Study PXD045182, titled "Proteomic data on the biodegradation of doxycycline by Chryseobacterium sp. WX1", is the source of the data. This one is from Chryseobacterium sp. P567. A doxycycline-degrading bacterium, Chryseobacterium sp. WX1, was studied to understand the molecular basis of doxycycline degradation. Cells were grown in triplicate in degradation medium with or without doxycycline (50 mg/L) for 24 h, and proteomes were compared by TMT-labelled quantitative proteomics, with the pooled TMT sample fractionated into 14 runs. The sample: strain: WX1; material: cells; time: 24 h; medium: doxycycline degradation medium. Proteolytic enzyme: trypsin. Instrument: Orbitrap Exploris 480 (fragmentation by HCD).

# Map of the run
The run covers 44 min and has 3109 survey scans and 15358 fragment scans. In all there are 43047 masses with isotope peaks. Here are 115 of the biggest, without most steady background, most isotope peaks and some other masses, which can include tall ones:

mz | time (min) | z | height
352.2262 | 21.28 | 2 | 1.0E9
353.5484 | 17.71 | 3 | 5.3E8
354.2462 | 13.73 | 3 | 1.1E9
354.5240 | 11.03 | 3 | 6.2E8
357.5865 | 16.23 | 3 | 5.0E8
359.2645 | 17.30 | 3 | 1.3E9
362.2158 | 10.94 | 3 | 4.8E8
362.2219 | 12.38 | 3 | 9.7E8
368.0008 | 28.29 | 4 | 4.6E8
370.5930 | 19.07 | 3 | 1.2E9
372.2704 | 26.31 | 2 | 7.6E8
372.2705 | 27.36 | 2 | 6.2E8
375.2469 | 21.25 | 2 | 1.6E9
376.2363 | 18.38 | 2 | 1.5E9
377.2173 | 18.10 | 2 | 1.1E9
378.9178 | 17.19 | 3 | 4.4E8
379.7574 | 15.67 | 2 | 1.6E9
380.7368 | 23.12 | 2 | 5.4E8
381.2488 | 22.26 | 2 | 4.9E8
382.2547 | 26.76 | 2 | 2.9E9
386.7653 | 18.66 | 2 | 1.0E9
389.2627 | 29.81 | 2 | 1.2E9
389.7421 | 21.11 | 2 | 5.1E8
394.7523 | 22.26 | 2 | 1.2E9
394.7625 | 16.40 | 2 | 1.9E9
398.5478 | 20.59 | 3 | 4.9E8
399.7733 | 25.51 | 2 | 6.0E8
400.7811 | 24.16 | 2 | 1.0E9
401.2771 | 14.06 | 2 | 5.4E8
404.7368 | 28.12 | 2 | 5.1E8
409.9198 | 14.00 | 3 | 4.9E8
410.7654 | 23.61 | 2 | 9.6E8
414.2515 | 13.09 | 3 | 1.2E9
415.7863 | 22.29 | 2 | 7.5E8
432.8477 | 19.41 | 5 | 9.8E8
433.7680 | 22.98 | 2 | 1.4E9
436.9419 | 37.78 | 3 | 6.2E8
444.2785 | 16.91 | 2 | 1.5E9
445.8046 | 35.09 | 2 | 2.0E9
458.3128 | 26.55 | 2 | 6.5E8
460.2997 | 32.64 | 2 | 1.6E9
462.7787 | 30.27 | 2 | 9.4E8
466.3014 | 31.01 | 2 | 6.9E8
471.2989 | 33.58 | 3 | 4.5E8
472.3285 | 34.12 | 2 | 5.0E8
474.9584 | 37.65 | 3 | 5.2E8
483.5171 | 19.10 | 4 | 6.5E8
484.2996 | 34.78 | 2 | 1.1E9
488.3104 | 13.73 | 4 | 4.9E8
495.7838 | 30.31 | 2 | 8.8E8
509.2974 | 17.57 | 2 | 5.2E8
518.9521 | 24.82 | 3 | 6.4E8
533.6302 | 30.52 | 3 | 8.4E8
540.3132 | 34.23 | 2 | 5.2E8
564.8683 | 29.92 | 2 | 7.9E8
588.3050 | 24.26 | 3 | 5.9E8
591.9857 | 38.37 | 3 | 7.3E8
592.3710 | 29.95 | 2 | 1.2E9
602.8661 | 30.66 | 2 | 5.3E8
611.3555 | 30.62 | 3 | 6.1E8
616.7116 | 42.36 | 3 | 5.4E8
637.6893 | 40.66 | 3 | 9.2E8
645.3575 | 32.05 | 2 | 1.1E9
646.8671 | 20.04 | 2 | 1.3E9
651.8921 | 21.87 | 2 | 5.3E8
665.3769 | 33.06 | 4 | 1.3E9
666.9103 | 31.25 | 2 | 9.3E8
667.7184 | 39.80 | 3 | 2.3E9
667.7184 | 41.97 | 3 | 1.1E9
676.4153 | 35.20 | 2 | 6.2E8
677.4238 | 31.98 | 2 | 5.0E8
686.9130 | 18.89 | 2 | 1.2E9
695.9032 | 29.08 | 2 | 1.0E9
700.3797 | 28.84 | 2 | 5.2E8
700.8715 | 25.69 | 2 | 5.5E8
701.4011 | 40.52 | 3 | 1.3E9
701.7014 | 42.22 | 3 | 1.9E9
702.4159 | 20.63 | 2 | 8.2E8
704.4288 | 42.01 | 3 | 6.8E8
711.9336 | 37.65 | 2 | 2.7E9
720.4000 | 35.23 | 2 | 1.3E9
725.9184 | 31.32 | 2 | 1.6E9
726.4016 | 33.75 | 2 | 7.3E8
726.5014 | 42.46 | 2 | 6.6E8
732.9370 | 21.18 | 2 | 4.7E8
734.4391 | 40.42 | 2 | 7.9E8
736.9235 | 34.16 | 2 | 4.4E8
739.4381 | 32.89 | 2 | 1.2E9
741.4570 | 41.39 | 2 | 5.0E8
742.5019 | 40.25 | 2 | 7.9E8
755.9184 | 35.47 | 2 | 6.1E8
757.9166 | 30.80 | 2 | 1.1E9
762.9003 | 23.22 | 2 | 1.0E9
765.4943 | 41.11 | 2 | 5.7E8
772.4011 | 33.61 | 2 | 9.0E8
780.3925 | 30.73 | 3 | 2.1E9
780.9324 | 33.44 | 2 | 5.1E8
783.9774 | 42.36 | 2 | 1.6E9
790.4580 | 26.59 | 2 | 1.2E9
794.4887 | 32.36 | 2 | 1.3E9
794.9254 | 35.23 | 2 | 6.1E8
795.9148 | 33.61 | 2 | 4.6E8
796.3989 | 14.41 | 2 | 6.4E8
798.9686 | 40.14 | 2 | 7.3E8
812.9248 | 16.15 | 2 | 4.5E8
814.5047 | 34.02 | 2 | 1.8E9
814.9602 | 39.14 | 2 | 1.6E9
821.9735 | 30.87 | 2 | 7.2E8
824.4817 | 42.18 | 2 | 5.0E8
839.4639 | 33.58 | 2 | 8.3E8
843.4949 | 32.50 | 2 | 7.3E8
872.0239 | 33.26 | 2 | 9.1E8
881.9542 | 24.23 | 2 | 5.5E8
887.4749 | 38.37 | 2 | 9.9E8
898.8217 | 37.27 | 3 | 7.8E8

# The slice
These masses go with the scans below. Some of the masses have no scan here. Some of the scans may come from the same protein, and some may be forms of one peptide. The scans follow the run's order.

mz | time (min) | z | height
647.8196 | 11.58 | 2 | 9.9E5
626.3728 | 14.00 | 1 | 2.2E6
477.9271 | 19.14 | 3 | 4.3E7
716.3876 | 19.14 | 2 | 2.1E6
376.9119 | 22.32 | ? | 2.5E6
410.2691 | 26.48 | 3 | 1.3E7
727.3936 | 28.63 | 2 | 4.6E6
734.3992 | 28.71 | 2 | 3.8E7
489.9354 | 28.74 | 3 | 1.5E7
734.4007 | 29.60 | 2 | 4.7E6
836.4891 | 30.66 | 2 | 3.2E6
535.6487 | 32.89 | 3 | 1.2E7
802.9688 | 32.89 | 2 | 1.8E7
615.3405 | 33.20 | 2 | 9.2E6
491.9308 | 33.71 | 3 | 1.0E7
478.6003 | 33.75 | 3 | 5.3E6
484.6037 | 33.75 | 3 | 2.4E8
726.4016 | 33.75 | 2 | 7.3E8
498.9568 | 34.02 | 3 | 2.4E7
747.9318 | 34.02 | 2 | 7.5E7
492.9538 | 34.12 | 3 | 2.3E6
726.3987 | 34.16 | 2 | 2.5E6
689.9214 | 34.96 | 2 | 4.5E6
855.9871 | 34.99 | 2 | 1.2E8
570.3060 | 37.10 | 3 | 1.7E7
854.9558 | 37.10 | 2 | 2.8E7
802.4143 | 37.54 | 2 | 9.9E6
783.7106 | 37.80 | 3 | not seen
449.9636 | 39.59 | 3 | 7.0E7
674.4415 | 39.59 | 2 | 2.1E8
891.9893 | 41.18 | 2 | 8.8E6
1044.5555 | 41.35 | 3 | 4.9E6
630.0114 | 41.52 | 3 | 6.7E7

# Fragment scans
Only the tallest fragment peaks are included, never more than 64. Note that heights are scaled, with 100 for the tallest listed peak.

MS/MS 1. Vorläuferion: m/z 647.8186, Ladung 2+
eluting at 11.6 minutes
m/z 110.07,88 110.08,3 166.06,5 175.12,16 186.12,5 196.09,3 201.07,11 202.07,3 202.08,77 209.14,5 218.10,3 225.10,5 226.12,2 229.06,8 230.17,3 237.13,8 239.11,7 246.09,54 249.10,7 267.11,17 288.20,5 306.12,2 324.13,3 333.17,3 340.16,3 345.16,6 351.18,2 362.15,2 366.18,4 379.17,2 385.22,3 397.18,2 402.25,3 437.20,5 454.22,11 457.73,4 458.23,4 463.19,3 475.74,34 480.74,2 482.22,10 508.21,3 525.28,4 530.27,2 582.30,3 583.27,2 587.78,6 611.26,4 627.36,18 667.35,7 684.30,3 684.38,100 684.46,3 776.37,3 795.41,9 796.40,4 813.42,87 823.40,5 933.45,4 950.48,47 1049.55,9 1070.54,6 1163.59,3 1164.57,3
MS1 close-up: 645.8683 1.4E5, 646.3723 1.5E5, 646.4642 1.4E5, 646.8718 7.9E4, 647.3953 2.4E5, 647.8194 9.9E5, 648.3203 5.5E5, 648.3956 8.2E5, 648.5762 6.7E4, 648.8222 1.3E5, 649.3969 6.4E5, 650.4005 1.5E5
Possible identities: none found

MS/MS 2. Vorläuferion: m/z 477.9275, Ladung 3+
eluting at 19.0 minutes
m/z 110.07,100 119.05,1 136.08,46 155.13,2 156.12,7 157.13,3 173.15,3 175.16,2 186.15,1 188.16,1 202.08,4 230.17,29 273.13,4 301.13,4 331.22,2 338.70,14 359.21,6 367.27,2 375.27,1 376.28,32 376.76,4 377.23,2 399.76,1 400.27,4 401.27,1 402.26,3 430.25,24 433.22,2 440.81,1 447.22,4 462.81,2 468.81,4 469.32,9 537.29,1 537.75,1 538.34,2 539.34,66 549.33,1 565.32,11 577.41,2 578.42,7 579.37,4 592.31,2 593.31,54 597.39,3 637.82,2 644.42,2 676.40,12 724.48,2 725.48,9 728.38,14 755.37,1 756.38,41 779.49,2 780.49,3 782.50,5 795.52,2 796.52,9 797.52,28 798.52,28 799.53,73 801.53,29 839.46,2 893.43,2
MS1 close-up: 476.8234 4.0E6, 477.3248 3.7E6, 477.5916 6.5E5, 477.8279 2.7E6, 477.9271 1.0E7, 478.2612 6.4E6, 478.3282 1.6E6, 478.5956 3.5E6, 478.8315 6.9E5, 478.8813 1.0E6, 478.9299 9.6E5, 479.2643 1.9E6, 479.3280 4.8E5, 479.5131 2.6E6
Possible identities:
1. (+229.16)-EAYYHYK(+229.16) | 0.99
From: Hydroxymethylglutaryl-CoA synthase family protein (EU348_04215, A0A411DJ81, Chryseobacterium indologenes)
Fragment assignments: {"imm(H)": 110.07, "imm(Y)": 136.08, "cleaved tag": 230.17, "internal YH-CO": 273.13, "internal YH": 301.13, "a1+": 331.22, "y3++": 338.70, "b1+": 359.21, "y1+": 376.28, "a2+": 402.26, "b2+": 430.25, "b5++": 447.22, "y6++": 537.29, "y2+": 539.34, "a3+": 565.32, "b3+": 593.31, "y3+": 676.40, "a4+": 728.38, "b4+": 756.38, "y4+": 839.46, "b5+": 893.43}

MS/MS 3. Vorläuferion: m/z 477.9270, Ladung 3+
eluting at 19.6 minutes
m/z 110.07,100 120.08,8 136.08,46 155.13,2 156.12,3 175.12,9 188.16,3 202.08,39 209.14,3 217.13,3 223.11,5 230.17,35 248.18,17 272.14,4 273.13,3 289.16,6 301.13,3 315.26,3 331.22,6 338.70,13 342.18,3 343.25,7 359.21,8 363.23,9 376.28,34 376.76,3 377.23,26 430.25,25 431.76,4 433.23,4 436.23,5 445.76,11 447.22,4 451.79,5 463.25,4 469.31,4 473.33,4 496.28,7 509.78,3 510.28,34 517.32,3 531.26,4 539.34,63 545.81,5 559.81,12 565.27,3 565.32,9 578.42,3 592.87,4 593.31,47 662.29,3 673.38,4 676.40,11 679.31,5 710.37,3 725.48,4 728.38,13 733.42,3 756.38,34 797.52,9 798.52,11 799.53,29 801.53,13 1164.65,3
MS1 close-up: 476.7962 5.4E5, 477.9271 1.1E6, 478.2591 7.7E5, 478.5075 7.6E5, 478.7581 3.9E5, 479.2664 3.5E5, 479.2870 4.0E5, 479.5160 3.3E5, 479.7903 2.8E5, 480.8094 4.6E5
The same precursor as scan 2. Shared peaks include scan 2's b2+, b3+, b4+, b5++, y1+, y2+, y3+ and y3++.
Possible identities:
1. (+229.16)-EAYYHYK(+229.16) | 0.98
From: Hydroxymethylglutaryl-CoA synthase family protein (EU348_04215, A0A411DJ81, Chryseobacterium indologenes)
Fragment assignments: {"imm(H)": 110.07, "imm(Y)": 136.08, "cleaved tag": 230.17, "internal YH-CO": 273.13, "internal YH": 301.13, "a1+": 331.22, "y3++": 338.70, "b1+": 359.21, "y1+": 376.28, "b2+": 430.25, "b5++": 447.22, "y2+": 539.34, "a3+": 565.32, "b3+": 593.31, "y3+": 676.40, "a4+": 728.38, "b4+": 756.38}

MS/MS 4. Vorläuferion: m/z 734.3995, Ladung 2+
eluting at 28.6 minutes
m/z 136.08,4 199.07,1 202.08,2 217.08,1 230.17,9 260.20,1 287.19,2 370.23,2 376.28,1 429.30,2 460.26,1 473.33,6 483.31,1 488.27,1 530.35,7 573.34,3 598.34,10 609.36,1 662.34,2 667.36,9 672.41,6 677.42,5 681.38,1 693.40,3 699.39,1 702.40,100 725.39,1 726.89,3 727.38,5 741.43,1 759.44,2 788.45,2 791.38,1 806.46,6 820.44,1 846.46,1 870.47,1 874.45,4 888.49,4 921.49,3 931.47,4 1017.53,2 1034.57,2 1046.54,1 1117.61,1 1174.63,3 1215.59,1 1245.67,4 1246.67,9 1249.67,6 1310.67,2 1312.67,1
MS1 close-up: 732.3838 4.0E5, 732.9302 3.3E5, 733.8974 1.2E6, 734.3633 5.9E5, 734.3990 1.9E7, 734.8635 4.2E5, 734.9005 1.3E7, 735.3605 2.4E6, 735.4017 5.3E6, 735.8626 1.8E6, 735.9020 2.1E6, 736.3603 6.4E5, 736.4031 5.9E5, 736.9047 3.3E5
Possible identities:
1. (+229.16)-GM(+15.99)LDEFGPK(+229.16) | 0.99
From: Pyruvate dehydrogenase complex E1 component subunit beta (EU348_05510, A0A411DJY8, Chryseobacterium indologenes)
Fragment assignments: {"cleaved tag": 230.17, "b1+": 287.19, "b2-CH4SO+": 370.23, "y1+": 376.28, "y2+": 473.33, "b3-CH4SO+": 483.31, "y3+": 530.35, "b4-CH4SO+": 598.34, "b4+": 662.34, "y4+": 677.42, "prec-CH4SO++": 702.40, "prec-H2O++": 725.39, "b5-CH4SO+": 727.38, "y5-H2O+": 788.45, "b5+": 791.38, "y5+": 806.46, "b6-CH4SO+": 874.45, "y6+": 921.49, "b7-CH4SO+": 931.47, "y7+": 1034.57, "y8-CH4SO+": 1117.61}

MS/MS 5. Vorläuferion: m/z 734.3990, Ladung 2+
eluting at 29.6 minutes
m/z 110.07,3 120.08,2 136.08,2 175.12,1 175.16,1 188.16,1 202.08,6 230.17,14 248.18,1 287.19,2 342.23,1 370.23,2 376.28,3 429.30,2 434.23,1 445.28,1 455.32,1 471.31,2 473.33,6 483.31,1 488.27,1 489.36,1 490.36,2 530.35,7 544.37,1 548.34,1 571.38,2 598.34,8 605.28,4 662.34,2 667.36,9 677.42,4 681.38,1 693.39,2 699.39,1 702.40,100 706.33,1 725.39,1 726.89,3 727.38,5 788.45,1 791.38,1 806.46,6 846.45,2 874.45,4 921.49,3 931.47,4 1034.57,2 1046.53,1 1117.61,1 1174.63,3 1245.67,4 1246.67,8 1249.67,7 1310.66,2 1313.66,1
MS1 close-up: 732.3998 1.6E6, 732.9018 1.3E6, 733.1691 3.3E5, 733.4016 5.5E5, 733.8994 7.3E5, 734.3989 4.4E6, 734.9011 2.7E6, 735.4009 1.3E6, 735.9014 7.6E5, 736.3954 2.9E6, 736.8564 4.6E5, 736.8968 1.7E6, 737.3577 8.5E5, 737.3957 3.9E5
The same precursor as scan 4. Shared peaks include scan 4's b5+, y1+, y2+, y3+, y4+, y5+, y6+ and y7+.
Possible identities:
1. (+229.16)-GM(+15.99)LDEFGPK(+229.16) | 0.99
From: Pyruvate dehydrogenase complex E1 component subunit beta (EU348_05510, A0A411DJY8, Chryseobacterium indologenes)
Fragment assignments: {"imm(F)": 120.08, "cleaved tag": 230.17, "b1+": 287.19, "b2-CH4SO+": 370.23, "y1+": 376.28, "b2+": 434.23, "y2-H2O+": 455.32, "y2+": 473.33, "b3-CH4SO+": 483.31, "y3+": 530.35, "b4-CH4SO+": 598.34, "b4+": 662.34, "y4+": 677.42, "prec-CH4SO++": 702.40, "prec-H2O++": 725.39, "b5-CH4SO+": 727.38, "y5-H2O+": 788.45, "b5+": 791.38, "y5+": 806.46, "b6-CH4SO+": 874.45, "y6+": 921.49, "b7-CH4SO+": 931.47, "y7+": 1034.57, "y8-CH4SO+": 1117.61}

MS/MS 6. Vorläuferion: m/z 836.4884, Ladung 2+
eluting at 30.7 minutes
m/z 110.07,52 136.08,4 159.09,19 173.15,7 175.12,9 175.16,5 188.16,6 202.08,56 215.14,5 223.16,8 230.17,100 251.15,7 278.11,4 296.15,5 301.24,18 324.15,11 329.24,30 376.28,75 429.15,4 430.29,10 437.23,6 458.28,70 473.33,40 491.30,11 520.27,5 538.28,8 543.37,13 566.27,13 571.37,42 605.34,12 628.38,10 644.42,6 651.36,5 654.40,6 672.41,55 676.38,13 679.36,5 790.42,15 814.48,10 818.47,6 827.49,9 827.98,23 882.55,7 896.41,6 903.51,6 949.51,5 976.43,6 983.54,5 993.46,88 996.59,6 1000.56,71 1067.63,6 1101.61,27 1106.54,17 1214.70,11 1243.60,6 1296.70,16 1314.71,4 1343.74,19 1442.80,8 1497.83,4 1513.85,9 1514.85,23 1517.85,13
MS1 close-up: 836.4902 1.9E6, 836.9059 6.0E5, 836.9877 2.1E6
Possible identities:
1. (+229.16)-VEITALNPNDK(+229.16) | 0.85
2. something else | 0.15
From: GH92 family glycosyl hydrolase (CRDW_14660, A0ABM8K590, Chryseobacterium gambrini)
Fragment assignments: {"internal IT": 215.14, "cleaved tag": 230.17, "a1+": 301.24, "b1+": 329.24, "y1+": 376.28, "a2+": 430.29, "b2+": 458.28, "y2+": 491.30, "a3+": 543.37, "b3+": 571.37, "y3+": 605.34, "a4+": 644.42, "b4-H2O+": 654.40, "b4+": 672.41, "prec-H2O++": 827.49, "prec-NH3++": 827.98, "y7-NH3+": 983.54, "y7+": 1000.56, "b8+": 1067.63, "y8+": 1101.61, "y9+": 1214.70, "b10+": 1296.70, "y10+": 1343.74}

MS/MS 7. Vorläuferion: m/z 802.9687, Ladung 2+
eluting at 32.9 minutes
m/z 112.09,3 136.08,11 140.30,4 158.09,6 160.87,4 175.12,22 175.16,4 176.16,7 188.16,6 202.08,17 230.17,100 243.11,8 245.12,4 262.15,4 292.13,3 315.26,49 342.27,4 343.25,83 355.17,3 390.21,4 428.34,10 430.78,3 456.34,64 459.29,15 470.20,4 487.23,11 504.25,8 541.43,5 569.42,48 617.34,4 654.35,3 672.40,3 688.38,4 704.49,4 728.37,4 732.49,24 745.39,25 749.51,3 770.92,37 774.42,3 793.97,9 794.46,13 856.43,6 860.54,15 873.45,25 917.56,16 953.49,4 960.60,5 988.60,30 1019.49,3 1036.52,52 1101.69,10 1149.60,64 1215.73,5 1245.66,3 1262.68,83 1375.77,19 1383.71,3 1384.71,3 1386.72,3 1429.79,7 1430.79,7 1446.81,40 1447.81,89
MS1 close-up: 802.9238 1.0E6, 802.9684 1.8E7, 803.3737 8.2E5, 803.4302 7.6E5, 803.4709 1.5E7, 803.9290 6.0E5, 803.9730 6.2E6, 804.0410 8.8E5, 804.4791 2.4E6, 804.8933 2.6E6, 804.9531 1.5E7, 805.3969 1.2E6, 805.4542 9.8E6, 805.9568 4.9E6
Possible identities:
1. (+229.16)-IILYQGAINQSR | 0.99
From: Glycosyltransferase (EU348_18970, A0A411DS39, Chryseobacterium indologenes)
Fragment assignments: {"imm(R-NH3)": 112.09, "imm(Y)": 136.08, "y1-NH3+": 158.09, "y1+": 175.12, "cleaved tag": 230.17, "internal NQ": 243.11, "y2-NH3+": 245.12, "y2+": 262.15, "internal YQ": 292.13, "a1+": 315.26, "b1+": 343.25, "y3+": 390.21, "a2+": 428.34, "b2+": 456.34, "y4-NH3+": 487.23, "y4+": 504.25, "a3+": 541.43, "b3+": 569.42, "y5+": 617.34, "y6+": 688.38, "a4+": 704.49, "y7-NH3+": 728.37, "b4+": 732.49, "y7+": 745.39, "prec-H2O++": 793.97, "prec-NH3++": 794.46, "y8-NH3+": 856.43, "b5+": 860.54, "y8+": 873.45, "b6+": 917.56, "a7+": 960.60, "b7+": 988.60, "y9-NH3+": 1019.49, "y9+": 1036.52, "b8+": 1101.69, "y10+": 1149.60, "b9+": 1215.73, "y11-NH3+": 1245.66, "y11+": 1262.68}

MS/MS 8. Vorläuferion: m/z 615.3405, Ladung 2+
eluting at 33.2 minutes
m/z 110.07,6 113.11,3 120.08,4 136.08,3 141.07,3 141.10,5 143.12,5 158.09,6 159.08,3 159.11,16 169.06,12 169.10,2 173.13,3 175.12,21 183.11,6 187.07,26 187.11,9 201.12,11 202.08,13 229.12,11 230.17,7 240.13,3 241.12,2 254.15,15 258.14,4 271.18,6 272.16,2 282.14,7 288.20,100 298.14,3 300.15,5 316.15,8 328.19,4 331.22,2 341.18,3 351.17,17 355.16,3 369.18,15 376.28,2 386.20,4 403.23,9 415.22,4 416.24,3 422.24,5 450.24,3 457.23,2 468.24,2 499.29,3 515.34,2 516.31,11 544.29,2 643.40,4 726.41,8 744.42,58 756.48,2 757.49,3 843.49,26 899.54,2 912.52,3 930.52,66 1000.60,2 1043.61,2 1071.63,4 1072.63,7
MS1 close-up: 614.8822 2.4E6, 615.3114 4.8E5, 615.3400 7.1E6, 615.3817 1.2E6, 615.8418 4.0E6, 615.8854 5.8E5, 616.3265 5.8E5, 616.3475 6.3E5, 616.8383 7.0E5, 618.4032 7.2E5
Possible identities:
1. EGISVEVIDLR | 0.99
From: Pyruvate dehydrogenase complex E1 component subunit beta (EU348_05510, A0A411DJY8, Chryseobacterium indologenes)
Fragment assignments: {"y1-NH3+": 158.09, "a2+": 159.08, "internal SV-CO": 159.11, "b2-H2O+": 169.06, "internal SV-H2O": 169.10, "internal IS-CO": 173.13, "y1+": 175.12, "internal IS-H2O": 183.11, "b2+": 187.07, "internal SV": 187.11, "internal IS": 201.12, "internal VE": 229.12, "internal GIS-H2O": 240.13, "internal GIS": 258.14, "y2-NH3+": 271.18, "a3+": 272.16, "b3-H2O+": 282.14, "y2+": 288.20, "internal SVE-H2O": 298.14, "b3+": 300.15, "internal SVE": 316.15, "internal VEV": 328.19, "b4-H2O+": 369.18, "y3-NH3+": 386.20, "y3+": 403.23, "internal SVEV": 415.22, "internal EVID": 457.23, "b5-H2O+": 468.24, "y4-NH3+": 499.29, "y4+": 516.31, "y6-H2O+": 726.41, "y6+": 744.42, "y7+": 843.49, "y8-H2O+": 912.52, "y8+": 930.52, "y9+": 1043.61}

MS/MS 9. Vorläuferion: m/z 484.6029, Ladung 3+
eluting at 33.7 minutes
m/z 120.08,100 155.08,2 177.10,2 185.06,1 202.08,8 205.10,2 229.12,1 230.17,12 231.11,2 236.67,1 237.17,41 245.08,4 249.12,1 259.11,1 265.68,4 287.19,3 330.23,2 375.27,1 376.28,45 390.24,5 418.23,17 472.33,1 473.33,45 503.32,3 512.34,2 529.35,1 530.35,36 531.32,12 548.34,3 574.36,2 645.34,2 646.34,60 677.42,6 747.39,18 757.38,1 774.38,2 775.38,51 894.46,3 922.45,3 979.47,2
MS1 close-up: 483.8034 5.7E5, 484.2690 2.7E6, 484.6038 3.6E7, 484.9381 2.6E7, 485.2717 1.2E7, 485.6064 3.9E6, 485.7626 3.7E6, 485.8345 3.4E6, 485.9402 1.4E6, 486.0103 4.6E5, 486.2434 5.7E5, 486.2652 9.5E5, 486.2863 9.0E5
Compared with scan 5, this peptide measures about 16.00 Da lighter. The peaks in common include that scan's b1+, y1+, y2+, y3+ and y4+. Moved by the same mass: scan 5's b2+ to 418.23, b4+ to 646.34, b5+ to 775.38.
Possible identities:
1. (+229.16)-GMLDEFGPK(+229.16) | 0.99
From: Pyruvate dehydrogenase complex E1 component subunit beta (EU348_05510, A0A411DJY8, Chryseobacterium indologenes)
Fragment assignments: {"imm(F)": 120.08, "internal GP": 155.08, "internal FG-CO": 177.10, "internal FG": 205.10, "internal LD": 229.12, "cleaved tag": 230.17, "y2++": 237.17, "internal DE": 245.08, "y3++": 265.68, "b1+": 287.19, "y1+": 376.28, "a2+": 390.24, "b2+": 418.23, "y2+": 473.33, "a3+": 503.32, "y3-H2O+": 512.34, "y3+": 530.35, "b3+": 531.32, "b4+": 646.34, "y4+": 677.42, "a5+": 747.39, "b5-H2O+": 757.38, "b5+": 775.38, "a6+": 894.46, "b6+": 922.45, "b7+": 979.47}

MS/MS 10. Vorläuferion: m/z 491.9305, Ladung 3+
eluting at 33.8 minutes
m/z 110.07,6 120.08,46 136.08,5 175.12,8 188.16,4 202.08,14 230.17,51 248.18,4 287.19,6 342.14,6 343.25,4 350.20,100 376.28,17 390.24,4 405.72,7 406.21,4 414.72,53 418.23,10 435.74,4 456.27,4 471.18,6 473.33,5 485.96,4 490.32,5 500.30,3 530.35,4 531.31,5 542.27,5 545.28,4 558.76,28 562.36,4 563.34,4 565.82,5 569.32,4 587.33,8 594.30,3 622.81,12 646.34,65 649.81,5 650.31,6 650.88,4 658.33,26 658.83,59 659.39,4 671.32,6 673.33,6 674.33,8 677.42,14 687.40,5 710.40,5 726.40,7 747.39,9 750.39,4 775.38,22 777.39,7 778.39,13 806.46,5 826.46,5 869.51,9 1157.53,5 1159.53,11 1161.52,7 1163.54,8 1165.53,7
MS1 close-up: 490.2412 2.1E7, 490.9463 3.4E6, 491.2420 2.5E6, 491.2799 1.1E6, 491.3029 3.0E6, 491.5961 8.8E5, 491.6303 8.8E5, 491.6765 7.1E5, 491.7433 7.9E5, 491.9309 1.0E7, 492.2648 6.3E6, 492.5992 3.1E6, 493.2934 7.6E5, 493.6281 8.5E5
Compared with scan 9, the neutral mass is about 21.98 Da heavier. Recurring here: scan 9's b1+, b2+, b3+, b4+, y1+, y2+, y3+ and y4+.
Possible identities:
1. (+229.16)-GMLDEFGPK(+229.16) with a sodium ion in place of a proton (+21.982 Da) (unlocalised) | 0.90
From: Pyruvate dehydrogenase complex E1 component subunit beta (EU348_05510, A0A411DJY8, Chryseobacterium indologenes)
Fragment assignments: {"imm(F)": 120.08, "cleaved tag": 230.17, "b1+": 287.19, "y1+": 376.28, "a2+": 390.24, "y5-H2O++": 405.72, "y5-NH3++": 406.21, "y5++": 414.72, "b2+": 418.23, "y2+": 473.33, "y3+": 530.35, "b3+": 531.31, "y8++": 594.30, "b4+": 646.34, "y4+": 677.42}

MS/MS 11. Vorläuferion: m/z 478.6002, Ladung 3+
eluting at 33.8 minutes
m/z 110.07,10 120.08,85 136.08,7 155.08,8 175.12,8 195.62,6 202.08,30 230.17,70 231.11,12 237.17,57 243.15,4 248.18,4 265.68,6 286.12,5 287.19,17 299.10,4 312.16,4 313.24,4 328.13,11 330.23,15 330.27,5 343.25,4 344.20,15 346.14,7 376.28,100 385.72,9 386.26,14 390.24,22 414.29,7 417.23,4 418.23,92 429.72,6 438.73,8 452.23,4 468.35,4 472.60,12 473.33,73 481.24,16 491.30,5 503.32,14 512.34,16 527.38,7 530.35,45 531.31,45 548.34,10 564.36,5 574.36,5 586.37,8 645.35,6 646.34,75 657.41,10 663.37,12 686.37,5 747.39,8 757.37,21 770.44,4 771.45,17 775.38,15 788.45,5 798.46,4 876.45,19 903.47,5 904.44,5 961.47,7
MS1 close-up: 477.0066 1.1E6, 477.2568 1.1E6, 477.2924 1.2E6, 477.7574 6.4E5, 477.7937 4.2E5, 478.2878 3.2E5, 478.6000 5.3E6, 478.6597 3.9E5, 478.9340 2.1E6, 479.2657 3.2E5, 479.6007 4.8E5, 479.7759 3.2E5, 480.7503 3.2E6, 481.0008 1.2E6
Against scan 9, the neutral mass is about 18.01 Da lighter. Recurring here: that scan's b2+, b3+, b4+, y1+, y2+, y2++, y3+ and y3++. Moved by the same mass: scan 9's b5+ to 757.37, b6+ to 904.44, b7+ to 961.47.
Possible identities:
1. (+229.16)-GMLDE(-18.01)FGPK(+229.16) | 0.85
2. something else | 0.15
From: Pyruvate dehydrogenase complex E1 component subunit beta (EU348_05510, A0A411DJY8, Chryseobacterium indologenes)
Fragment assignments: {"imm(F)": 120.08, "internal GP": 155.08, "cleaved tag": 230.17, "y2++": 237.17, "y3++": 265.68, "b1+": 287.19, "y1+": 376.28, "y5-H2O++": 385.72, "a2+": 390.24, "b2+": 418.23, "prec-H2O+++": 472.60, "y2+": 473.33, "a3+": 503.32, "y3-H2O+": 512.34, "y3+": 530.35, "b3+": 531.31, "b4+": 646.34, "b5+": 757.37, "y5-H2O+": 770.44, "y5+": 788.45, "a6+": 876.45, "y6+": 903.47, "b6+": 904.44, "b7+": 961.47}

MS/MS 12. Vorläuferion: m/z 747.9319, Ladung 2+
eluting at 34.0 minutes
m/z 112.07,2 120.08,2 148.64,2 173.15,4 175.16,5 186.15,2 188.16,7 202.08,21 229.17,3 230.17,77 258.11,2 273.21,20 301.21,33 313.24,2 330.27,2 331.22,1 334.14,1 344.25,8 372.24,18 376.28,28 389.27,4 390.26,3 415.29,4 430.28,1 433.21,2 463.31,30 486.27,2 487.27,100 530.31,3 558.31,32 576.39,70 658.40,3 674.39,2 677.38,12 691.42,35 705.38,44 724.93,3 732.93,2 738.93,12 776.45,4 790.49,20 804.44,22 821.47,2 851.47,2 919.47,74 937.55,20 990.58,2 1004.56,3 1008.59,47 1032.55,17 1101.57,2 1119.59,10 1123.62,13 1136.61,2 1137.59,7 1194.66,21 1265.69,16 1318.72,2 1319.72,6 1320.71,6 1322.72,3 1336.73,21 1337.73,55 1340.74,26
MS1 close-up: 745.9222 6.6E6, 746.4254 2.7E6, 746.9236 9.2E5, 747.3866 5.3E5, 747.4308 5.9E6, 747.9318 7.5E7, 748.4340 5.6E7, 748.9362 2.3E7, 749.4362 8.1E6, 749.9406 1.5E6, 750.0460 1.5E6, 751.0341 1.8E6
Possible identities:
1. (+229.16)-AADAFVDLSK(+229.16) | 0.99
From: 6-phosphogluconolactonase (pgl, A0A411DHE2, Chryseobacterium indologenes)
Fragment assignments: {"imm(F)": 120.08, "cleaved tag": 230.17, "internal ADA": 258.11, "a1+": 273.21, "b1+": 301.21, "internal DAF": 334.14, "a2+": 344.25, "b2+": 372.24, "y1+": 376.28, "internal DAFV": 433.21, "y2+": 463.31, "b3+": 487.27, "a4+": 530.31, "b4+": 558.31, "y3+": 576.39, "y4-NH3+": 674.39, "a5+": 677.38, "y4+": 691.42, "b5+": 705.38, "prec-H2O++": 738.93, "a6+": 776.45, "y5+": 790.49, "b6+": 804.44, "b7+": 919.47, "y6+": 937.55, "y7-H2O+": 990.58, "a8+": 1004.56, "y7+": 1008.59, "b8+": 1032.55, "b9-H2O+": 1101.57, "b9+": 1119.59, "y8+": 1123.62, "y9+": 1194.66}

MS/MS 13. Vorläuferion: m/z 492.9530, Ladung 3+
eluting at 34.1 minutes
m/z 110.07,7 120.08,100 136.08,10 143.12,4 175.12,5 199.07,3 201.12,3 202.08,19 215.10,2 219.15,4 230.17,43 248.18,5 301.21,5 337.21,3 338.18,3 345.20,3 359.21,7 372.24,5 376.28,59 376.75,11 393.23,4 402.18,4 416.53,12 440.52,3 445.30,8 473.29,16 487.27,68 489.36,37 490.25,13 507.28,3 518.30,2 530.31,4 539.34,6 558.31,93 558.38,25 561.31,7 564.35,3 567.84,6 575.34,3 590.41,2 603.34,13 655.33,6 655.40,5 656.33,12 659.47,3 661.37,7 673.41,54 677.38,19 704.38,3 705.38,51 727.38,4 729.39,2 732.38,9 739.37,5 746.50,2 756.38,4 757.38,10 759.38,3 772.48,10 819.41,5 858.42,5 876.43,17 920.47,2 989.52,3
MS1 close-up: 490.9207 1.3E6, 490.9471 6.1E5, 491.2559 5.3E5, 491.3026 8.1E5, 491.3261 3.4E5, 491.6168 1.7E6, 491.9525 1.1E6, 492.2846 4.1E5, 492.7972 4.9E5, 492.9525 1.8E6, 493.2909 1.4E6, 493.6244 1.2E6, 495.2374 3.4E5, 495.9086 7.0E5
Against scan 12, this peptide measures about 18.01 Da lighter. The peaks in common include that scan's b1+, b2+, b3+, b4+, b5+ and y1+. Moved by the same mass: that scan's y2+ to 445.30, y3+ to 558.38, y4+ to 673.41, y5+ to 772.48.
Possible identities:
1. (+229.16)-AADAFVDLS(-18.01)K(+229.16) | 0.90
From: 6-phosphogluconolactonase (pgl, A0A411DHE2, Chryseobacterium indologenes)
Fragment assignments: {"imm(F)": 120.08, "internal VD": 215.10, "cleaved tag": 230.17, "b1+": 301.21, "y4++": 337.21, "b2+": 372.24, "y1+": 376.28, "y2+": 445.30, "b3+": 487.27, "a4+": 530.31, "b4+": 558.31, "y3+": 558.38, "y4-H2O+": 655.40, "y4+": 673.41, "a5+": 677.38, "b5+": 705.38, "y5+": 772.48}

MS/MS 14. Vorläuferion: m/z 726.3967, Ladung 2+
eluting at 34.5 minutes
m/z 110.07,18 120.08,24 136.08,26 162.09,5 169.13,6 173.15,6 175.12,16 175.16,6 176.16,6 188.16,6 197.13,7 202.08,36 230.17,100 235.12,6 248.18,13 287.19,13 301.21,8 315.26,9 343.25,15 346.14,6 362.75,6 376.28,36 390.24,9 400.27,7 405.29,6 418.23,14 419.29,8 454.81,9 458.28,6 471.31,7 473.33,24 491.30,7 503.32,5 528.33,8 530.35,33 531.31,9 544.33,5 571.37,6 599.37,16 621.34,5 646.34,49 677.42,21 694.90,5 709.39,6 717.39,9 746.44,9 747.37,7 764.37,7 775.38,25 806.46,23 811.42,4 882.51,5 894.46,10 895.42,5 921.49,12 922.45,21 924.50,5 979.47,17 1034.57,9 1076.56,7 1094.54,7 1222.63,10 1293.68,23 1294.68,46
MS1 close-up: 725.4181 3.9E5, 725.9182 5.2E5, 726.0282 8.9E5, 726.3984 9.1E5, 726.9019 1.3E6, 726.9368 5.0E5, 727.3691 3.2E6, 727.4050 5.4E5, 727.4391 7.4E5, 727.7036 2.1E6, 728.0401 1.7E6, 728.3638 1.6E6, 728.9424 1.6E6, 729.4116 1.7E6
Same neutral mass as scan 9, in a different charge state. The peaks in common include that scan's b4+, b5+, b6+, b7+, y1+, y2+, y3+ and y4+.
Possible identities:
1. (+229.16)-GMLDEFGPK(+229.16) | 0.90
From: Pyruvate dehydrogenase complex E1 component subunit beta (EU348_05510, A0A411DJY8, Chryseobacterium indologenes)
Fragment assignments: {"imm(F)": 120.08, "cleaved tag": 230.17, "b1+": 287.19, "y1+": 376.28, "a2+": 390.24, "b2+": 418.23, "y2+": 473.33, "a3+": 503.32, "y3+": 530.35, "b3+": 531.31, "b4+": 646.34, "y4+": 677.42, "prec-H2O++": 717.39, "b5+": 775.38, "y5+": 806.46, "a6+": 894.46, "y6+": 921.49, "b6+": 922.45, "b7+": 979.47, "y7+": 1034.57}

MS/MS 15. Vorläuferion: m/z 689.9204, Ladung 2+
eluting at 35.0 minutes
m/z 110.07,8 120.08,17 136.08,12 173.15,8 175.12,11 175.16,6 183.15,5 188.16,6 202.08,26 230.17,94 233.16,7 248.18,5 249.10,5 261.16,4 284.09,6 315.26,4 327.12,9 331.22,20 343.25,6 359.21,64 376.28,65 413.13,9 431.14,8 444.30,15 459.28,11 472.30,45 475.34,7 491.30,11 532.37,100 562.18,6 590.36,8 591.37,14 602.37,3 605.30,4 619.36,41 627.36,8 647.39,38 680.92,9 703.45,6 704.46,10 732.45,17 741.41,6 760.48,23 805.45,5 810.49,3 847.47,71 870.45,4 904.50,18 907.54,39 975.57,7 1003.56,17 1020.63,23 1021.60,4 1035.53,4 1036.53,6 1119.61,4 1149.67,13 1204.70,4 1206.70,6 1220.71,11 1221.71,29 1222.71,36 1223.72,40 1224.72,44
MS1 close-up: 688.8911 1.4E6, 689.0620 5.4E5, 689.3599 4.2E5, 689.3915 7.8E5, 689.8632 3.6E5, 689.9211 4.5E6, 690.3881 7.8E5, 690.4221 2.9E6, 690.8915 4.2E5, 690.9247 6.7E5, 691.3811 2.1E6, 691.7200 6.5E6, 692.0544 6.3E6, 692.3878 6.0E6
Possible identities:
1. (+229.16)-EIFIDGVK(+229.16) | 0.99
From: T9SS type A sorting domain-containing protein (EU348_09575, A0A411DM95, Chryseobacterium indologenes)
Fragment assignments: {"imm(F)": 120.08, "cleaved tag": 230.17, "internal IF-CO": 233.16, "internal IF": 261.16, "a1+": 331.22, "b1+": 359.21, "y1+": 376.28, "a2+": 444.30, "b2+": 472.30, "y2+": 475.34, "y3+": 532.37, "a3+": 591.37, "b3+": 619.36, "y4+": 647.39, "prec-H2O++": 680.92, "a4+": 704.46, "b4+": 732.45, "y5+": 760.48, "b5+": 847.47, "b6+": 904.50, "y6+": 907.54, "a7+": 975.57, "b7+": 1003.56, "y7+": 1020.63}

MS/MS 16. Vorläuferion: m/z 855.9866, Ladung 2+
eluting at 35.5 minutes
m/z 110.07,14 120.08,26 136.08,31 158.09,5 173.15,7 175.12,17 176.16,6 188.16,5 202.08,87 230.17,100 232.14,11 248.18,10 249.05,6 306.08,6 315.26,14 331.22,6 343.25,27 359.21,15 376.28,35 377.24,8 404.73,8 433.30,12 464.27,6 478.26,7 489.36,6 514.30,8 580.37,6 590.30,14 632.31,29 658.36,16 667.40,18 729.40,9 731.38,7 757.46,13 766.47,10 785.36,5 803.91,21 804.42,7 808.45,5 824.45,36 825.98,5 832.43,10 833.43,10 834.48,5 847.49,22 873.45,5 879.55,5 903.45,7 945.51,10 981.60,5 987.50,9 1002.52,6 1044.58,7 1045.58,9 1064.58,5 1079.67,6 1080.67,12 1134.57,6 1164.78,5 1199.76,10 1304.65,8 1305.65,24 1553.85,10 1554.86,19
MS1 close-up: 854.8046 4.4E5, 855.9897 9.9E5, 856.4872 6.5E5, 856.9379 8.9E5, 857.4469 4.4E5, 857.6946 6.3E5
Possible identities:
1. (+229.16)-EGTDVTLVSFGK(+229.16) | 0.99
From: Pyruvate dehydrogenase complex E1 component subunit beta (EU348_05510, A0A411DJY8, Chryseobacterium indologenes) (or a close relative)
Fragment assignments: {"imm(F)": 120.08, "cleaved tag": 230.17, "a1+": 331.22, "b1+": 359.21, "y1+": 376.28, "y2+": 433.30, "y3+": 580.37, "b4+": 632.31, "y4+": 667.40, "b5+": 731.38, "y5+": 766.47, "b6+": 832.43, "b6+ iso1": 833.43, "y6+": 879.55, "b7+": 945.51, "b8+": 1044.58, "y8+": 1079.67}

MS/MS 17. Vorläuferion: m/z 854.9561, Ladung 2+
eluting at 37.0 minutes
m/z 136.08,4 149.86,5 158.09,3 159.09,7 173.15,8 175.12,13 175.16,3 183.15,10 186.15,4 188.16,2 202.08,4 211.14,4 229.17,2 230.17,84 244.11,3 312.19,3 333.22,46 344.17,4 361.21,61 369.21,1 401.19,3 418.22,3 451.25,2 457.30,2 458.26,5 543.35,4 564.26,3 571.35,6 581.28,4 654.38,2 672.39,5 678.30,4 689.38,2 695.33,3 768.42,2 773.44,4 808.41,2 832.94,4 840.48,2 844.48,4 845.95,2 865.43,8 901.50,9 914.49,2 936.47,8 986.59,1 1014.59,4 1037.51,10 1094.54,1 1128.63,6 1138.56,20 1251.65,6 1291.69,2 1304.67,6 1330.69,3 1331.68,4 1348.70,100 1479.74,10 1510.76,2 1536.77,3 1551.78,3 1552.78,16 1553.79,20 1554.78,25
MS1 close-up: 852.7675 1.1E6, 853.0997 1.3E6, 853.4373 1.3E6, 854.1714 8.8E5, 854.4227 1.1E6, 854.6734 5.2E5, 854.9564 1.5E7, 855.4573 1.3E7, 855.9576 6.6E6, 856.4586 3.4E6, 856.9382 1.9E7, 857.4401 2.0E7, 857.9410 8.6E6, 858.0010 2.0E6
Possible identities:
1. (+229.16)-MPITTAGLNYGWR | 0.99
From: T9SS type A sorting domain-containing protein (EU348_09575, A0A411DM95, Chryseobacterium indologenes)
Fragment assignments: {"imm(Y)": 136.08, "y1-NH3+": 158.09, "imm(W)": 159.09, "y1+": 175.12, "internal PI-CO": 183.15, "internal PI": 211.14, "cleaved tag": 230.17, "internal GW": 244.11, "internal PIT": 312.19, "a1+": 333.22, "y2-NH3+": 344.17, "b1+": 361.21, "y3-NH3+": 401.19, "y3+": 418.22, "b2+": 458.26, "a3+": 543.35, "y4-NH3+": 564.26, "b3+": 571.35, "y4+": 581.28, "b4-H2O+": 654.38, "b4+": 672.39, "y5-NH3+": 678.30, "y5+": 695.33, "b5+": 773.44, "y6+": 808.41, "b6+": 844.48, "prec-H2O++": 845.95, "y7+": 865.43, "b7+": 901.50, "y8+": 936.47, "a8+": 986.59, "b8+": 1014.59, "y9+": 1037.51, "b9+": 1128.63, "y10+": 1138.56, "y11+": 1251.65, "b10+": 1291.69, "b11-NH3+": 1331.68, "b11+": 1348.70}

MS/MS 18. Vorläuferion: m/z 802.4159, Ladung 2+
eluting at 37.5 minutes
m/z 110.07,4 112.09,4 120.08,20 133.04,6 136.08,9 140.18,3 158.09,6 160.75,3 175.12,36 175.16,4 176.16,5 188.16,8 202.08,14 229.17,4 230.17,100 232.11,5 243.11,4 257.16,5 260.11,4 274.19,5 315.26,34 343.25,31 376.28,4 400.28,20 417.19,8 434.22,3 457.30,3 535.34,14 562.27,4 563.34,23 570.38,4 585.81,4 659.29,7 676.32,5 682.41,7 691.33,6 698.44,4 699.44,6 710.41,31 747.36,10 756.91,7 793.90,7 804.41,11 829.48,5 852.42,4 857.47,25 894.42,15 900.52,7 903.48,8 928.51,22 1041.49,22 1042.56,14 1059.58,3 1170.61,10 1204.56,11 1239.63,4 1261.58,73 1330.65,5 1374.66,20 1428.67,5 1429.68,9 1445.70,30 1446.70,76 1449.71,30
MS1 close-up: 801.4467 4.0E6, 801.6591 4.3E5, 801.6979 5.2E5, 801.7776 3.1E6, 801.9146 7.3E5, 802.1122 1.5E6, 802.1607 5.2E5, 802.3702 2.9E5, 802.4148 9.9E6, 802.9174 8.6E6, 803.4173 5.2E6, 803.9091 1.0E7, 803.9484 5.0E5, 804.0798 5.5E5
Possible identities:
1. (+229.16)-IGYFFANQC(+57.02)VR | 0.99
From: Glutaminase (glsA, A0AAD0Z0H5, Chryseobacterium indologenes)
Fragment assignments: {"imm(R-NH3)": 112.09, "imm(F)": 120.08, "imm(C(cam))": 133.04, "imm(Y)": 136.08, "y1-NH3+": 158.09, "y1+": 175.12, "cleaved tag": 230.17, "internal C(+57.02)V-CO": 232.11, "internal NQ": 243.11, "y2-NH3+": 257.16, "internal C(+57.02)V": 260.11, "y2+": 274.19, "a1+": 315.26, "b1+": 343.25, "b2+": 400.28, "y3-NH3+": 417.19, "y3+": 434.22, "a3+": 535.34, "y4+": 562.27, "b3+": 563.34, "y5-NH3+": 659.29, "y5+": 676.32, "a4+": 682.41, "b4+": 710.41, "y6+": 747.36, "prec-NH3++": 793.90, "a5+": 829.48, "b5+": 857.47, "y7+": 894.42, "a6+": 900.52, "b6+": 928.51, "y8+": 1041.49, "b7+": 1042.56, "b8+": 1170.61, "y9+": 1204.56, "y10+": 1261.58, "b9+": 1330.65}

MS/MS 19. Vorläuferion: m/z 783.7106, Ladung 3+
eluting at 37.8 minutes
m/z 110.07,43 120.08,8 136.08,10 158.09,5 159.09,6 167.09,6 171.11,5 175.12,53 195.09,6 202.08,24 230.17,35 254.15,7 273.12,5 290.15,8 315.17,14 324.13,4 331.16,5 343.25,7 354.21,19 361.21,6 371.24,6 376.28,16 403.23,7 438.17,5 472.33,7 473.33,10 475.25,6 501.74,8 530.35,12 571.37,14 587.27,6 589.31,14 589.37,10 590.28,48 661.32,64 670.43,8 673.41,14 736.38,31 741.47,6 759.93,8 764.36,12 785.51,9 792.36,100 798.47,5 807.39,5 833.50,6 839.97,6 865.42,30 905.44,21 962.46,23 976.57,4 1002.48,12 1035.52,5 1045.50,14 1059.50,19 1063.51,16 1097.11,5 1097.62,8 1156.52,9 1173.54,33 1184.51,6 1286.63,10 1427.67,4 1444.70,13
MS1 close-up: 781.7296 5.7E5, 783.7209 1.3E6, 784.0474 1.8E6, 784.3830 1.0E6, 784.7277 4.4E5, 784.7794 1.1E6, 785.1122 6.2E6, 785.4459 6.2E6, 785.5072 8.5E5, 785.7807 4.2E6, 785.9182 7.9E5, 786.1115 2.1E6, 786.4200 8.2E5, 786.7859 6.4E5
Possible identities:
1. (+229.16)-MNDAMIGTINGHEFWIDR | 0.90
From: DUF779 domain-containing protein (EU348_04175, A0A411DJ48, Chryseobacterium indologenes)
Fragment assignments: {"imm(H)": 110.07, "imm(F)": 120.08, "y1-NH3+": 158.09, "imm(W)": 159.09, "internal GH-CO": 167.09, "internal IG": 171.11, "y1+": 175.12, "internal GH": 195.09, "cleaved tag": 230.17, "y2-NH3+": 273.12, "y2+": 290.15, "internal GHE": 324.13, "b1+": 361.21, "y3+": 403.23, "internal NGHE": 438.17, "b2+": 475.25, "y7++": 501.74, "y9++": 587.27, "y4+": 589.31, "b3+": 590.28, "b4+": 661.32, "y5+": 736.38, "a5+": 764.36, "b5+": 792.36, "b13++": 807.39, "y6+": 865.42, "b6+": 905.44, "b7+": 962.46, "y7+": 1002.48, "a8+": 1035.52, "b8-H2O+": 1045.50, "y8+": 1059.50, "b8+": 1063.51, "y9-NH3+": 1156.52, "y9+": 1173.54, "y10+": 1286.63, "y12-NH3+": 1427.67, "y12+": 1444.70}

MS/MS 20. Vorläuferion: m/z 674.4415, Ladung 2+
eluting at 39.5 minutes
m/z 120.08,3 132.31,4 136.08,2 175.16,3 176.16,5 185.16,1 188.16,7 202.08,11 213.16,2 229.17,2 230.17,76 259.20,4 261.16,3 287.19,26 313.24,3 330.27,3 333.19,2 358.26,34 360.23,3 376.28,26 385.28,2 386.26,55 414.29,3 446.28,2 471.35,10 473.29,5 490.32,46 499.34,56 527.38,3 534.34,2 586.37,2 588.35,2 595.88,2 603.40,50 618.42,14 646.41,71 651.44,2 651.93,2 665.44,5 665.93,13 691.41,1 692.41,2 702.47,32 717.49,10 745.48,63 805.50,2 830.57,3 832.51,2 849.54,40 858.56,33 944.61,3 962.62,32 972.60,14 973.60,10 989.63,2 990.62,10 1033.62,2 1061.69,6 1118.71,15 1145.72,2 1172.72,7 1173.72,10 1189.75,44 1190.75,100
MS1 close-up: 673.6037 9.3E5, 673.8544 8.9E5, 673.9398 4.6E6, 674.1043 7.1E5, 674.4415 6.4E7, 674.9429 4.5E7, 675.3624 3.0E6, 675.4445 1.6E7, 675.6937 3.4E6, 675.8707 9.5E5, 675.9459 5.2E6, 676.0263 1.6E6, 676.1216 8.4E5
Possible identities:
1. (+229.16)-GVLFVINK(+229.16) | 0.99
From: Large ribosomal subunit protein bL36 (rpmJ, A0A1Z3W7H7, Chryseobacterium indologenes)
Fragment assignments: {"imm(F)": 120.08, "internal VL-CO": 185.16, "internal VL": 213.16, "cleaved tag": 230.17, "a1+": 259.20, "internal LF": 261.16, "b1+": 287.19, "a2+": 358.26, "internal VLF": 360.23, "y1+": 376.28, "b2+": 386.26, "a3+": 471.35, "y2-NH3+": 473.29, "y2+": 490.32, "b3+": 499.34, "y3-NH3+": 586.37, "y3+": 603.40, "a4+": 618.42, "b4+": 646.41, "prec-H2O++": 665.44, "prec-NH3++": 665.93, "y4+": 702.47, "a5+": 717.49, "b5+": 745.48, "a6+": 830.57, "y5-NH3+": 832.51, "y5+": 849.54, "b6+": 858.56, "a7+": 944.61, "y6+": 962.62, "b7+": 972.60, "y7+": 1061.69}

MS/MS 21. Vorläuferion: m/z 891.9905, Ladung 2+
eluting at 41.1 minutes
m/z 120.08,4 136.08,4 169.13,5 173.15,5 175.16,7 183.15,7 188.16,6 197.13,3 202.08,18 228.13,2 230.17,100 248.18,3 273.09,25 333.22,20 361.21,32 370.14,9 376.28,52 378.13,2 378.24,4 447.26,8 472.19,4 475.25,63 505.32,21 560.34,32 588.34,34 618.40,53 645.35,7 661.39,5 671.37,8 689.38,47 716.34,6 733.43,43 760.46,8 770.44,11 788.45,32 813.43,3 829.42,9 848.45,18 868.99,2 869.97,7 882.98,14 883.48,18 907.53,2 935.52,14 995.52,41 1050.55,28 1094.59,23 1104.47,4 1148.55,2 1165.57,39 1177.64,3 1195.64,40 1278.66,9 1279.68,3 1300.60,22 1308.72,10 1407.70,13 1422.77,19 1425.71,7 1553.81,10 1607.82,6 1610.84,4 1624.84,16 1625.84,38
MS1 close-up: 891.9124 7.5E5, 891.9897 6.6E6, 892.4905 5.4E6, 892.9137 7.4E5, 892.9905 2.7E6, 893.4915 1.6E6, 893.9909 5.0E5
Possible identities:
1. (+229.16)-MNITVFDDLEK(+229.16) | 0.99
From: 6-phosphogluconolactonase (pgl, A0A411DHE2, Chryseobacterium indologenes)
Fragment assignments: {"imm(F)": 120.08, "internal NI": 228.13, "cleaved tag": 230.17, "a1+": 333.22, "b1+": 361.21, "y1+": 376.28, "internal FDD": 378.13, "a2+": 447.26, "b2+": 475.25, "y2+": 505.32, "a3+": 560.34, "b3+": 588.34, "y3+": 618.40, "a4+": 661.39, "b4-H2O+": 671.37, "b4+": 689.38, "y4+": 733.43, "a5+": 760.46, "b5-H2O+": 770.44, "b5+": 788.45, "y5+": 848.45, "prec-H2O++": 882.98, "prec-NH3++": 883.48, "a6+": 907.53, "b6+": 935.52, "y6+": 995.52, "b7+": 1050.55, "y7+": 1094.59, "b8-NH3+": 1148.55, "b8+": 1165.57, "y8-H2O+": 1177.64, "y8+": 1195.64, "b9+": 1278.66, "y9+": 1308.72, "b10+": 1407.70, "y10+": 1422.77}

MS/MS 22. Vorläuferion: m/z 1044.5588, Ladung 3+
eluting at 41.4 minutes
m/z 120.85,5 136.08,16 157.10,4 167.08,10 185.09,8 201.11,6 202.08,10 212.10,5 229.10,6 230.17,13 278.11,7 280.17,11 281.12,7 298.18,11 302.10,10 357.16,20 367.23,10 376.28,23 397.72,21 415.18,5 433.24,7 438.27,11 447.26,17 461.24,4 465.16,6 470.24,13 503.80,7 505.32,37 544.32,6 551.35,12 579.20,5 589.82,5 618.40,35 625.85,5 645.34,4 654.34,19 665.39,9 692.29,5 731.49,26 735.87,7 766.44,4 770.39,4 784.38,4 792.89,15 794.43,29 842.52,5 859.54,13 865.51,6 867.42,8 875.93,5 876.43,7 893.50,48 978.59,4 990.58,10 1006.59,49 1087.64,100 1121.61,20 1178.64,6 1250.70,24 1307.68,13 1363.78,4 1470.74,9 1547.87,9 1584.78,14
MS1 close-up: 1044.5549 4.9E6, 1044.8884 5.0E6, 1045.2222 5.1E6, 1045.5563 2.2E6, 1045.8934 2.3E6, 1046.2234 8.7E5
Possible identities:
1. (+229.16)-HALNEVLN(+0.98)GEYNPSLYPMQLIEK(+229.16) | 0.99
From: 6-phosphogluconolactonase (pgl, A0A411DHE2, Chryseobacterium indologenes)
Fragment assignments: {"imm(Y)": 136.08, "internal PS-CO": 157.10, "internal PS-H2O": 167.08, "internal PS": 185.09, "internal PM-CO": 201.11, "internal NP": 212.10, "internal PM": 229.10, "cleaved tag": 230.17, "internal YN": 278.11, "internal PSL-H2O": 280.17, "internal PSL": 298.18, "internal N(+0.98)GE": 302.10, "internal PMQ": 357.16, "b1+": 367.23, "y1+": 376.28, "b5++": 397.72, "internal LN(+0.98)GE": 415.18, "b2+": 438.27, "b6++": 447.26, "internal PSLY": 461.24, "internal N(+0.98)GEY": 465.16, "internal PMQL": 470.24, "b7++": 503.80, "y2+": 505.32, "y7++": 544.32, "b3+": 551.35, "b9++": 589.82, "y3+": 618.40, "y8++": 625.85, "b10-H2O++": 645.34, "b10++": 654.34, "b4+": 665.39, "y4+": 731.49, "b11++": 735.87, "a5+": 766.44, "b12-NH3++": 784.38, "b12++": 792.89, "b5+": 794.43, "y5-NH3+": 842.52, "y5+": 859.54, "a6+": 865.51, "b14-H2O++": 875.93, "b14-NH3++": 876.43, "b6+": 893.50, "a7+": 978.59, "y6+": 990.58, "b7+": 1006.59, "y7+": 1087.64, "b8+": 1121.61, "b9+": 1178.64, "y8+": 1250.70, "b10+": 1307.68, "y9+": 1363.78, "b11+": 1470.74, "y11+": 1547.87, "b12+": 1584.78}

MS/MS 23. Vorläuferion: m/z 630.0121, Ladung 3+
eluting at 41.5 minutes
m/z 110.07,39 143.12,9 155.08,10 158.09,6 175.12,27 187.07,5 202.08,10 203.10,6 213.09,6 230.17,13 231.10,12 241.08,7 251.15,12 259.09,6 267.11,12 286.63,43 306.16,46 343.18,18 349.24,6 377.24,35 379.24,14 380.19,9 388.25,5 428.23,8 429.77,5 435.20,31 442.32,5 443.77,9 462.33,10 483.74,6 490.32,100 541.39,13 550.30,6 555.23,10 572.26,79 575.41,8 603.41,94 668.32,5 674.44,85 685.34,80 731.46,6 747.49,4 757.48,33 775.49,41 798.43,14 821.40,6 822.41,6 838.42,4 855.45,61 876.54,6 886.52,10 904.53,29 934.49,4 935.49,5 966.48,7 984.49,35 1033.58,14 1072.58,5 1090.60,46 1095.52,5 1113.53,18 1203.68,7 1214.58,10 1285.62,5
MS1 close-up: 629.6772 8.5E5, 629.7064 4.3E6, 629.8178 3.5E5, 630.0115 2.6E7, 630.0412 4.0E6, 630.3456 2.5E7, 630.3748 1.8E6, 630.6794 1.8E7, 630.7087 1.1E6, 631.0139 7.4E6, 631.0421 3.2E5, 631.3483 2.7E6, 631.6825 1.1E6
Possible identities:
1. (+229.16)-FIIATEEGILHEMR | 0.99
From: Quinolinate synthase (nadA, A0A3G5Z0E3, Chryseobacterium indologenes)
Fragment assignments: {"imm(H)": 110.07, "y1-NH3+": 158.09, "y1+": 175.12, "internal EG": 187.07, "internal TE-CO": 203.10, "internal TE-H2O": 213.09, "cleaved tag": 230.17, "internal TE": 231.10, "internal EE-H2O": 241.08, "internal LH": 251.15, "internal EE": 259.09, "internal HE": 267.11, "y4++": 286.63, "y2+": 306.16, "y5++": 343.18, "a1+": 349.24, "b1+": 377.24, "internal LHE": 380.19, "y7++": 428.23, "y3+": 435.20, "a2+": 462.33, "y8-H2O++": 483.74, "b2+": 490.32, "y4-NH3+": 555.23, "y4+": 572.26, "a3+": 575.41, "b3+": 603.41, "y5-NH3+": 668.32, "b4+": 674.44, "y5+": 685.34, "a5+": 747.49, "b5-H2O+": 757.48, "b5+": 775.49, "y6+": 798.43, "y7-NH3+": 838.42, "y7+": 855.45, "a6+": 876.54, "b6-H2O+": 886.52, "b6+": 904.53, "y8-H2O+": 966.48, "y8+": 984.49, "b7+": 1033.58, "b8-H2O+": 1072.58, "b8+": 1090.60, "y9-H2O+": 1095.52, "y9+": 1113.53, "b9+": 1203.68, "y10+": 1214.58, "y11+": 1285.62}

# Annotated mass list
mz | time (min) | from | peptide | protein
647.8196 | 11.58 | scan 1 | unknown | -
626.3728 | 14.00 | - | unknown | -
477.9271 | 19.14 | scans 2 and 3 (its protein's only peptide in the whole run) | (+229.16)-EAYYHYK(+229.16) | Hydroxymethylglutaryl-CoA synthase family protein (A0A411DJ81) (rests on one peptide)
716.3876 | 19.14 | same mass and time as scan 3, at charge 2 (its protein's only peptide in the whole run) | (+229.16)-EAYYHYK(+229.16) | Hydroxymethylglutaryl-CoA synthase family protein (A0A411DJ81) (rests on one peptide)
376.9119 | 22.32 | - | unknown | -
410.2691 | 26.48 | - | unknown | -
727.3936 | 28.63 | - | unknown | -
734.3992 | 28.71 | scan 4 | (+229.16)-GM(+15.99)LDEFGPK(+229.16) | Pyruvate dehydrogenase complex E1 component subunit beta (A0A411DJY8)
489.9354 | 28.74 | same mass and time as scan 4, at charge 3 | (+229.16)-GM(+15.99)LDEFGPK(+229.16) | Pyruvate dehydrogenase complex E1 component subunit beta (A0A411DJY8)
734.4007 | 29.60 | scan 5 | (+229.16)-GM(+15.99)LDEFGPK(+229.16) | Pyruvate dehydrogenase complex E1 component subunit beta (A0A411DJY8)
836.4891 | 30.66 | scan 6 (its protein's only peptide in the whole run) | (+229.16)-VEITALNPNDK(+229.16) | GH92 family glycosyl hydrolase (A0ABM8K590) (rests on one peptide)
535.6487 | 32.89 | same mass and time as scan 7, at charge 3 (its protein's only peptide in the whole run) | (+229.16)-IILYQGAINQSR | Glycosyltransferase (A0A411DS39) (rests on one peptide)
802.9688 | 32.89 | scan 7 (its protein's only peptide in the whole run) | (+229.16)-IILYQGAINQSR | Glycosyltransferase (A0A411DS39) (rests on one peptide)
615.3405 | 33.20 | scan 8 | EGISVEVIDLR | Pyruvate dehydrogenase complex E1 component subunit beta (A0A411DJY8)
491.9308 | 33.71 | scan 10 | (+229.16)-GMLDEFGPK(+229.16) + a sodium ion in place of a proton (+21.982 Da) (site open) | Pyruvate dehydrogenase complex E1 component subunit beta (A0A411DJY8)
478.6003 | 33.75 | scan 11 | (+229.16)-GMLDE(-18.01)FGPK(+229.16) | Pyruvate dehydrogenase complex E1 component subunit beta (A0A411DJY8)
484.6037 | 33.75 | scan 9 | (+229.16)-GMLDEFGPK(+229.16) | Pyruvate dehydrogenase complex E1 component subunit beta (A0A411DJY8)
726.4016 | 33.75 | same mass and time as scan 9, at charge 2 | (+229.16)-GMLDEFGPK(+229.16) | Pyruvate dehydrogenase complex E1 component subunit beta (A0A411DJY8)
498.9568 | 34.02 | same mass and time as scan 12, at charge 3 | (+229.16)-AADAFVDLSK(+229.16) | pgl
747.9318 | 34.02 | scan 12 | (+229.16)-AADAFVDLSK(+229.16) | pgl
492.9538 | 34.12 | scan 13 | (+229.16)-AADAFVDLS(-18.01)K(+229.16) | pgl
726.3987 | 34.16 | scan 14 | (+229.16)-GMLDEFGPK(+229.16) | Pyruvate dehydrogenase complex E1 component subunit beta (A0A411DJY8)
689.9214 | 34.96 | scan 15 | (+229.16)-EIFIDGVK(+229.16) | T9SS type A sorting domain-containing protein (A0A411DM95)
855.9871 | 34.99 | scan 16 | (+229.16)-EGTDVTLVSFGK(+229.16) | Pyruvate dehydrogenase complex E1 component subunit beta (A0A411DJY8) (or a close relative)
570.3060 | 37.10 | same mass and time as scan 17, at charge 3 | (+229.16)-MPITTAGLNYGWR | T9SS type A sorting domain-containing protein (A0A411DM95)
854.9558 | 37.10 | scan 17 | (+229.16)-MPITTAGLNYGWR | T9SS type A sorting domain-containing protein (A0A411DM95)
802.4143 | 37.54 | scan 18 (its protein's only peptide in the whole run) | (+229.16)-IGYFFANQC(+57.02)VR | glsA (rests on one peptide)
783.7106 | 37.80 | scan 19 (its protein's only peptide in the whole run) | (+229.16)-MNDAMIGTINGHEFWIDR | DUF779 domain-containing protein (A0A411DJ48) (rests on one peptide)
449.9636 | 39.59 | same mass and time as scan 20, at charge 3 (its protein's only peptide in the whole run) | (+229.16)-GVLFVINK(+229.16) | rpmJ (rests on one peptide)
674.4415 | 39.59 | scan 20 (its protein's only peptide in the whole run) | (+229.16)-GVLFVINK(+229.16) | rpmJ (rests on one peptide)
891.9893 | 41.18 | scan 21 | (+229.16)-MNITVFDDLEK(+229.16) | pgl
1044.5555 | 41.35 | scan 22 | (+229.16)-HALNEVLN(+0.98)GEYNPSLYPMQLIEK(+229.16) | pgl
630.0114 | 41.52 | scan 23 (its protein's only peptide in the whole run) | (+229.16)-FIIATEEGILHEMR | nadA (rests on one peptide)

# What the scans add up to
- Scans 4, 5, 8, 9, 10, 11, 14 and 16: 3 peptides of Pyruvate dehydrogenase complex E1 component subunit beta (EU348_05510, A0A411DJY8, Chryseobacterium indologenes). These scans cover residues 43-51, 200-211 and 226-236 of its 326 residues. 1 of the peptides could also come from a close relative.
- Scans 12, 13, 21 and 22: 3 peptides of 6-phosphogluconolactonase (pgl, A0A411DHE2, Chryseobacterium indologenes). These scans cover residues 1-11, 16-25 and 200-222 of its 236 residues.
- Scans 15 and 17: 2 peptides of T9SS type A sorting domain-containing protein (EU348_09575, A0A411DM95, Chryseobacterium indologenes). These scans cover residues 247-259 and 391-398 of its 455 residues.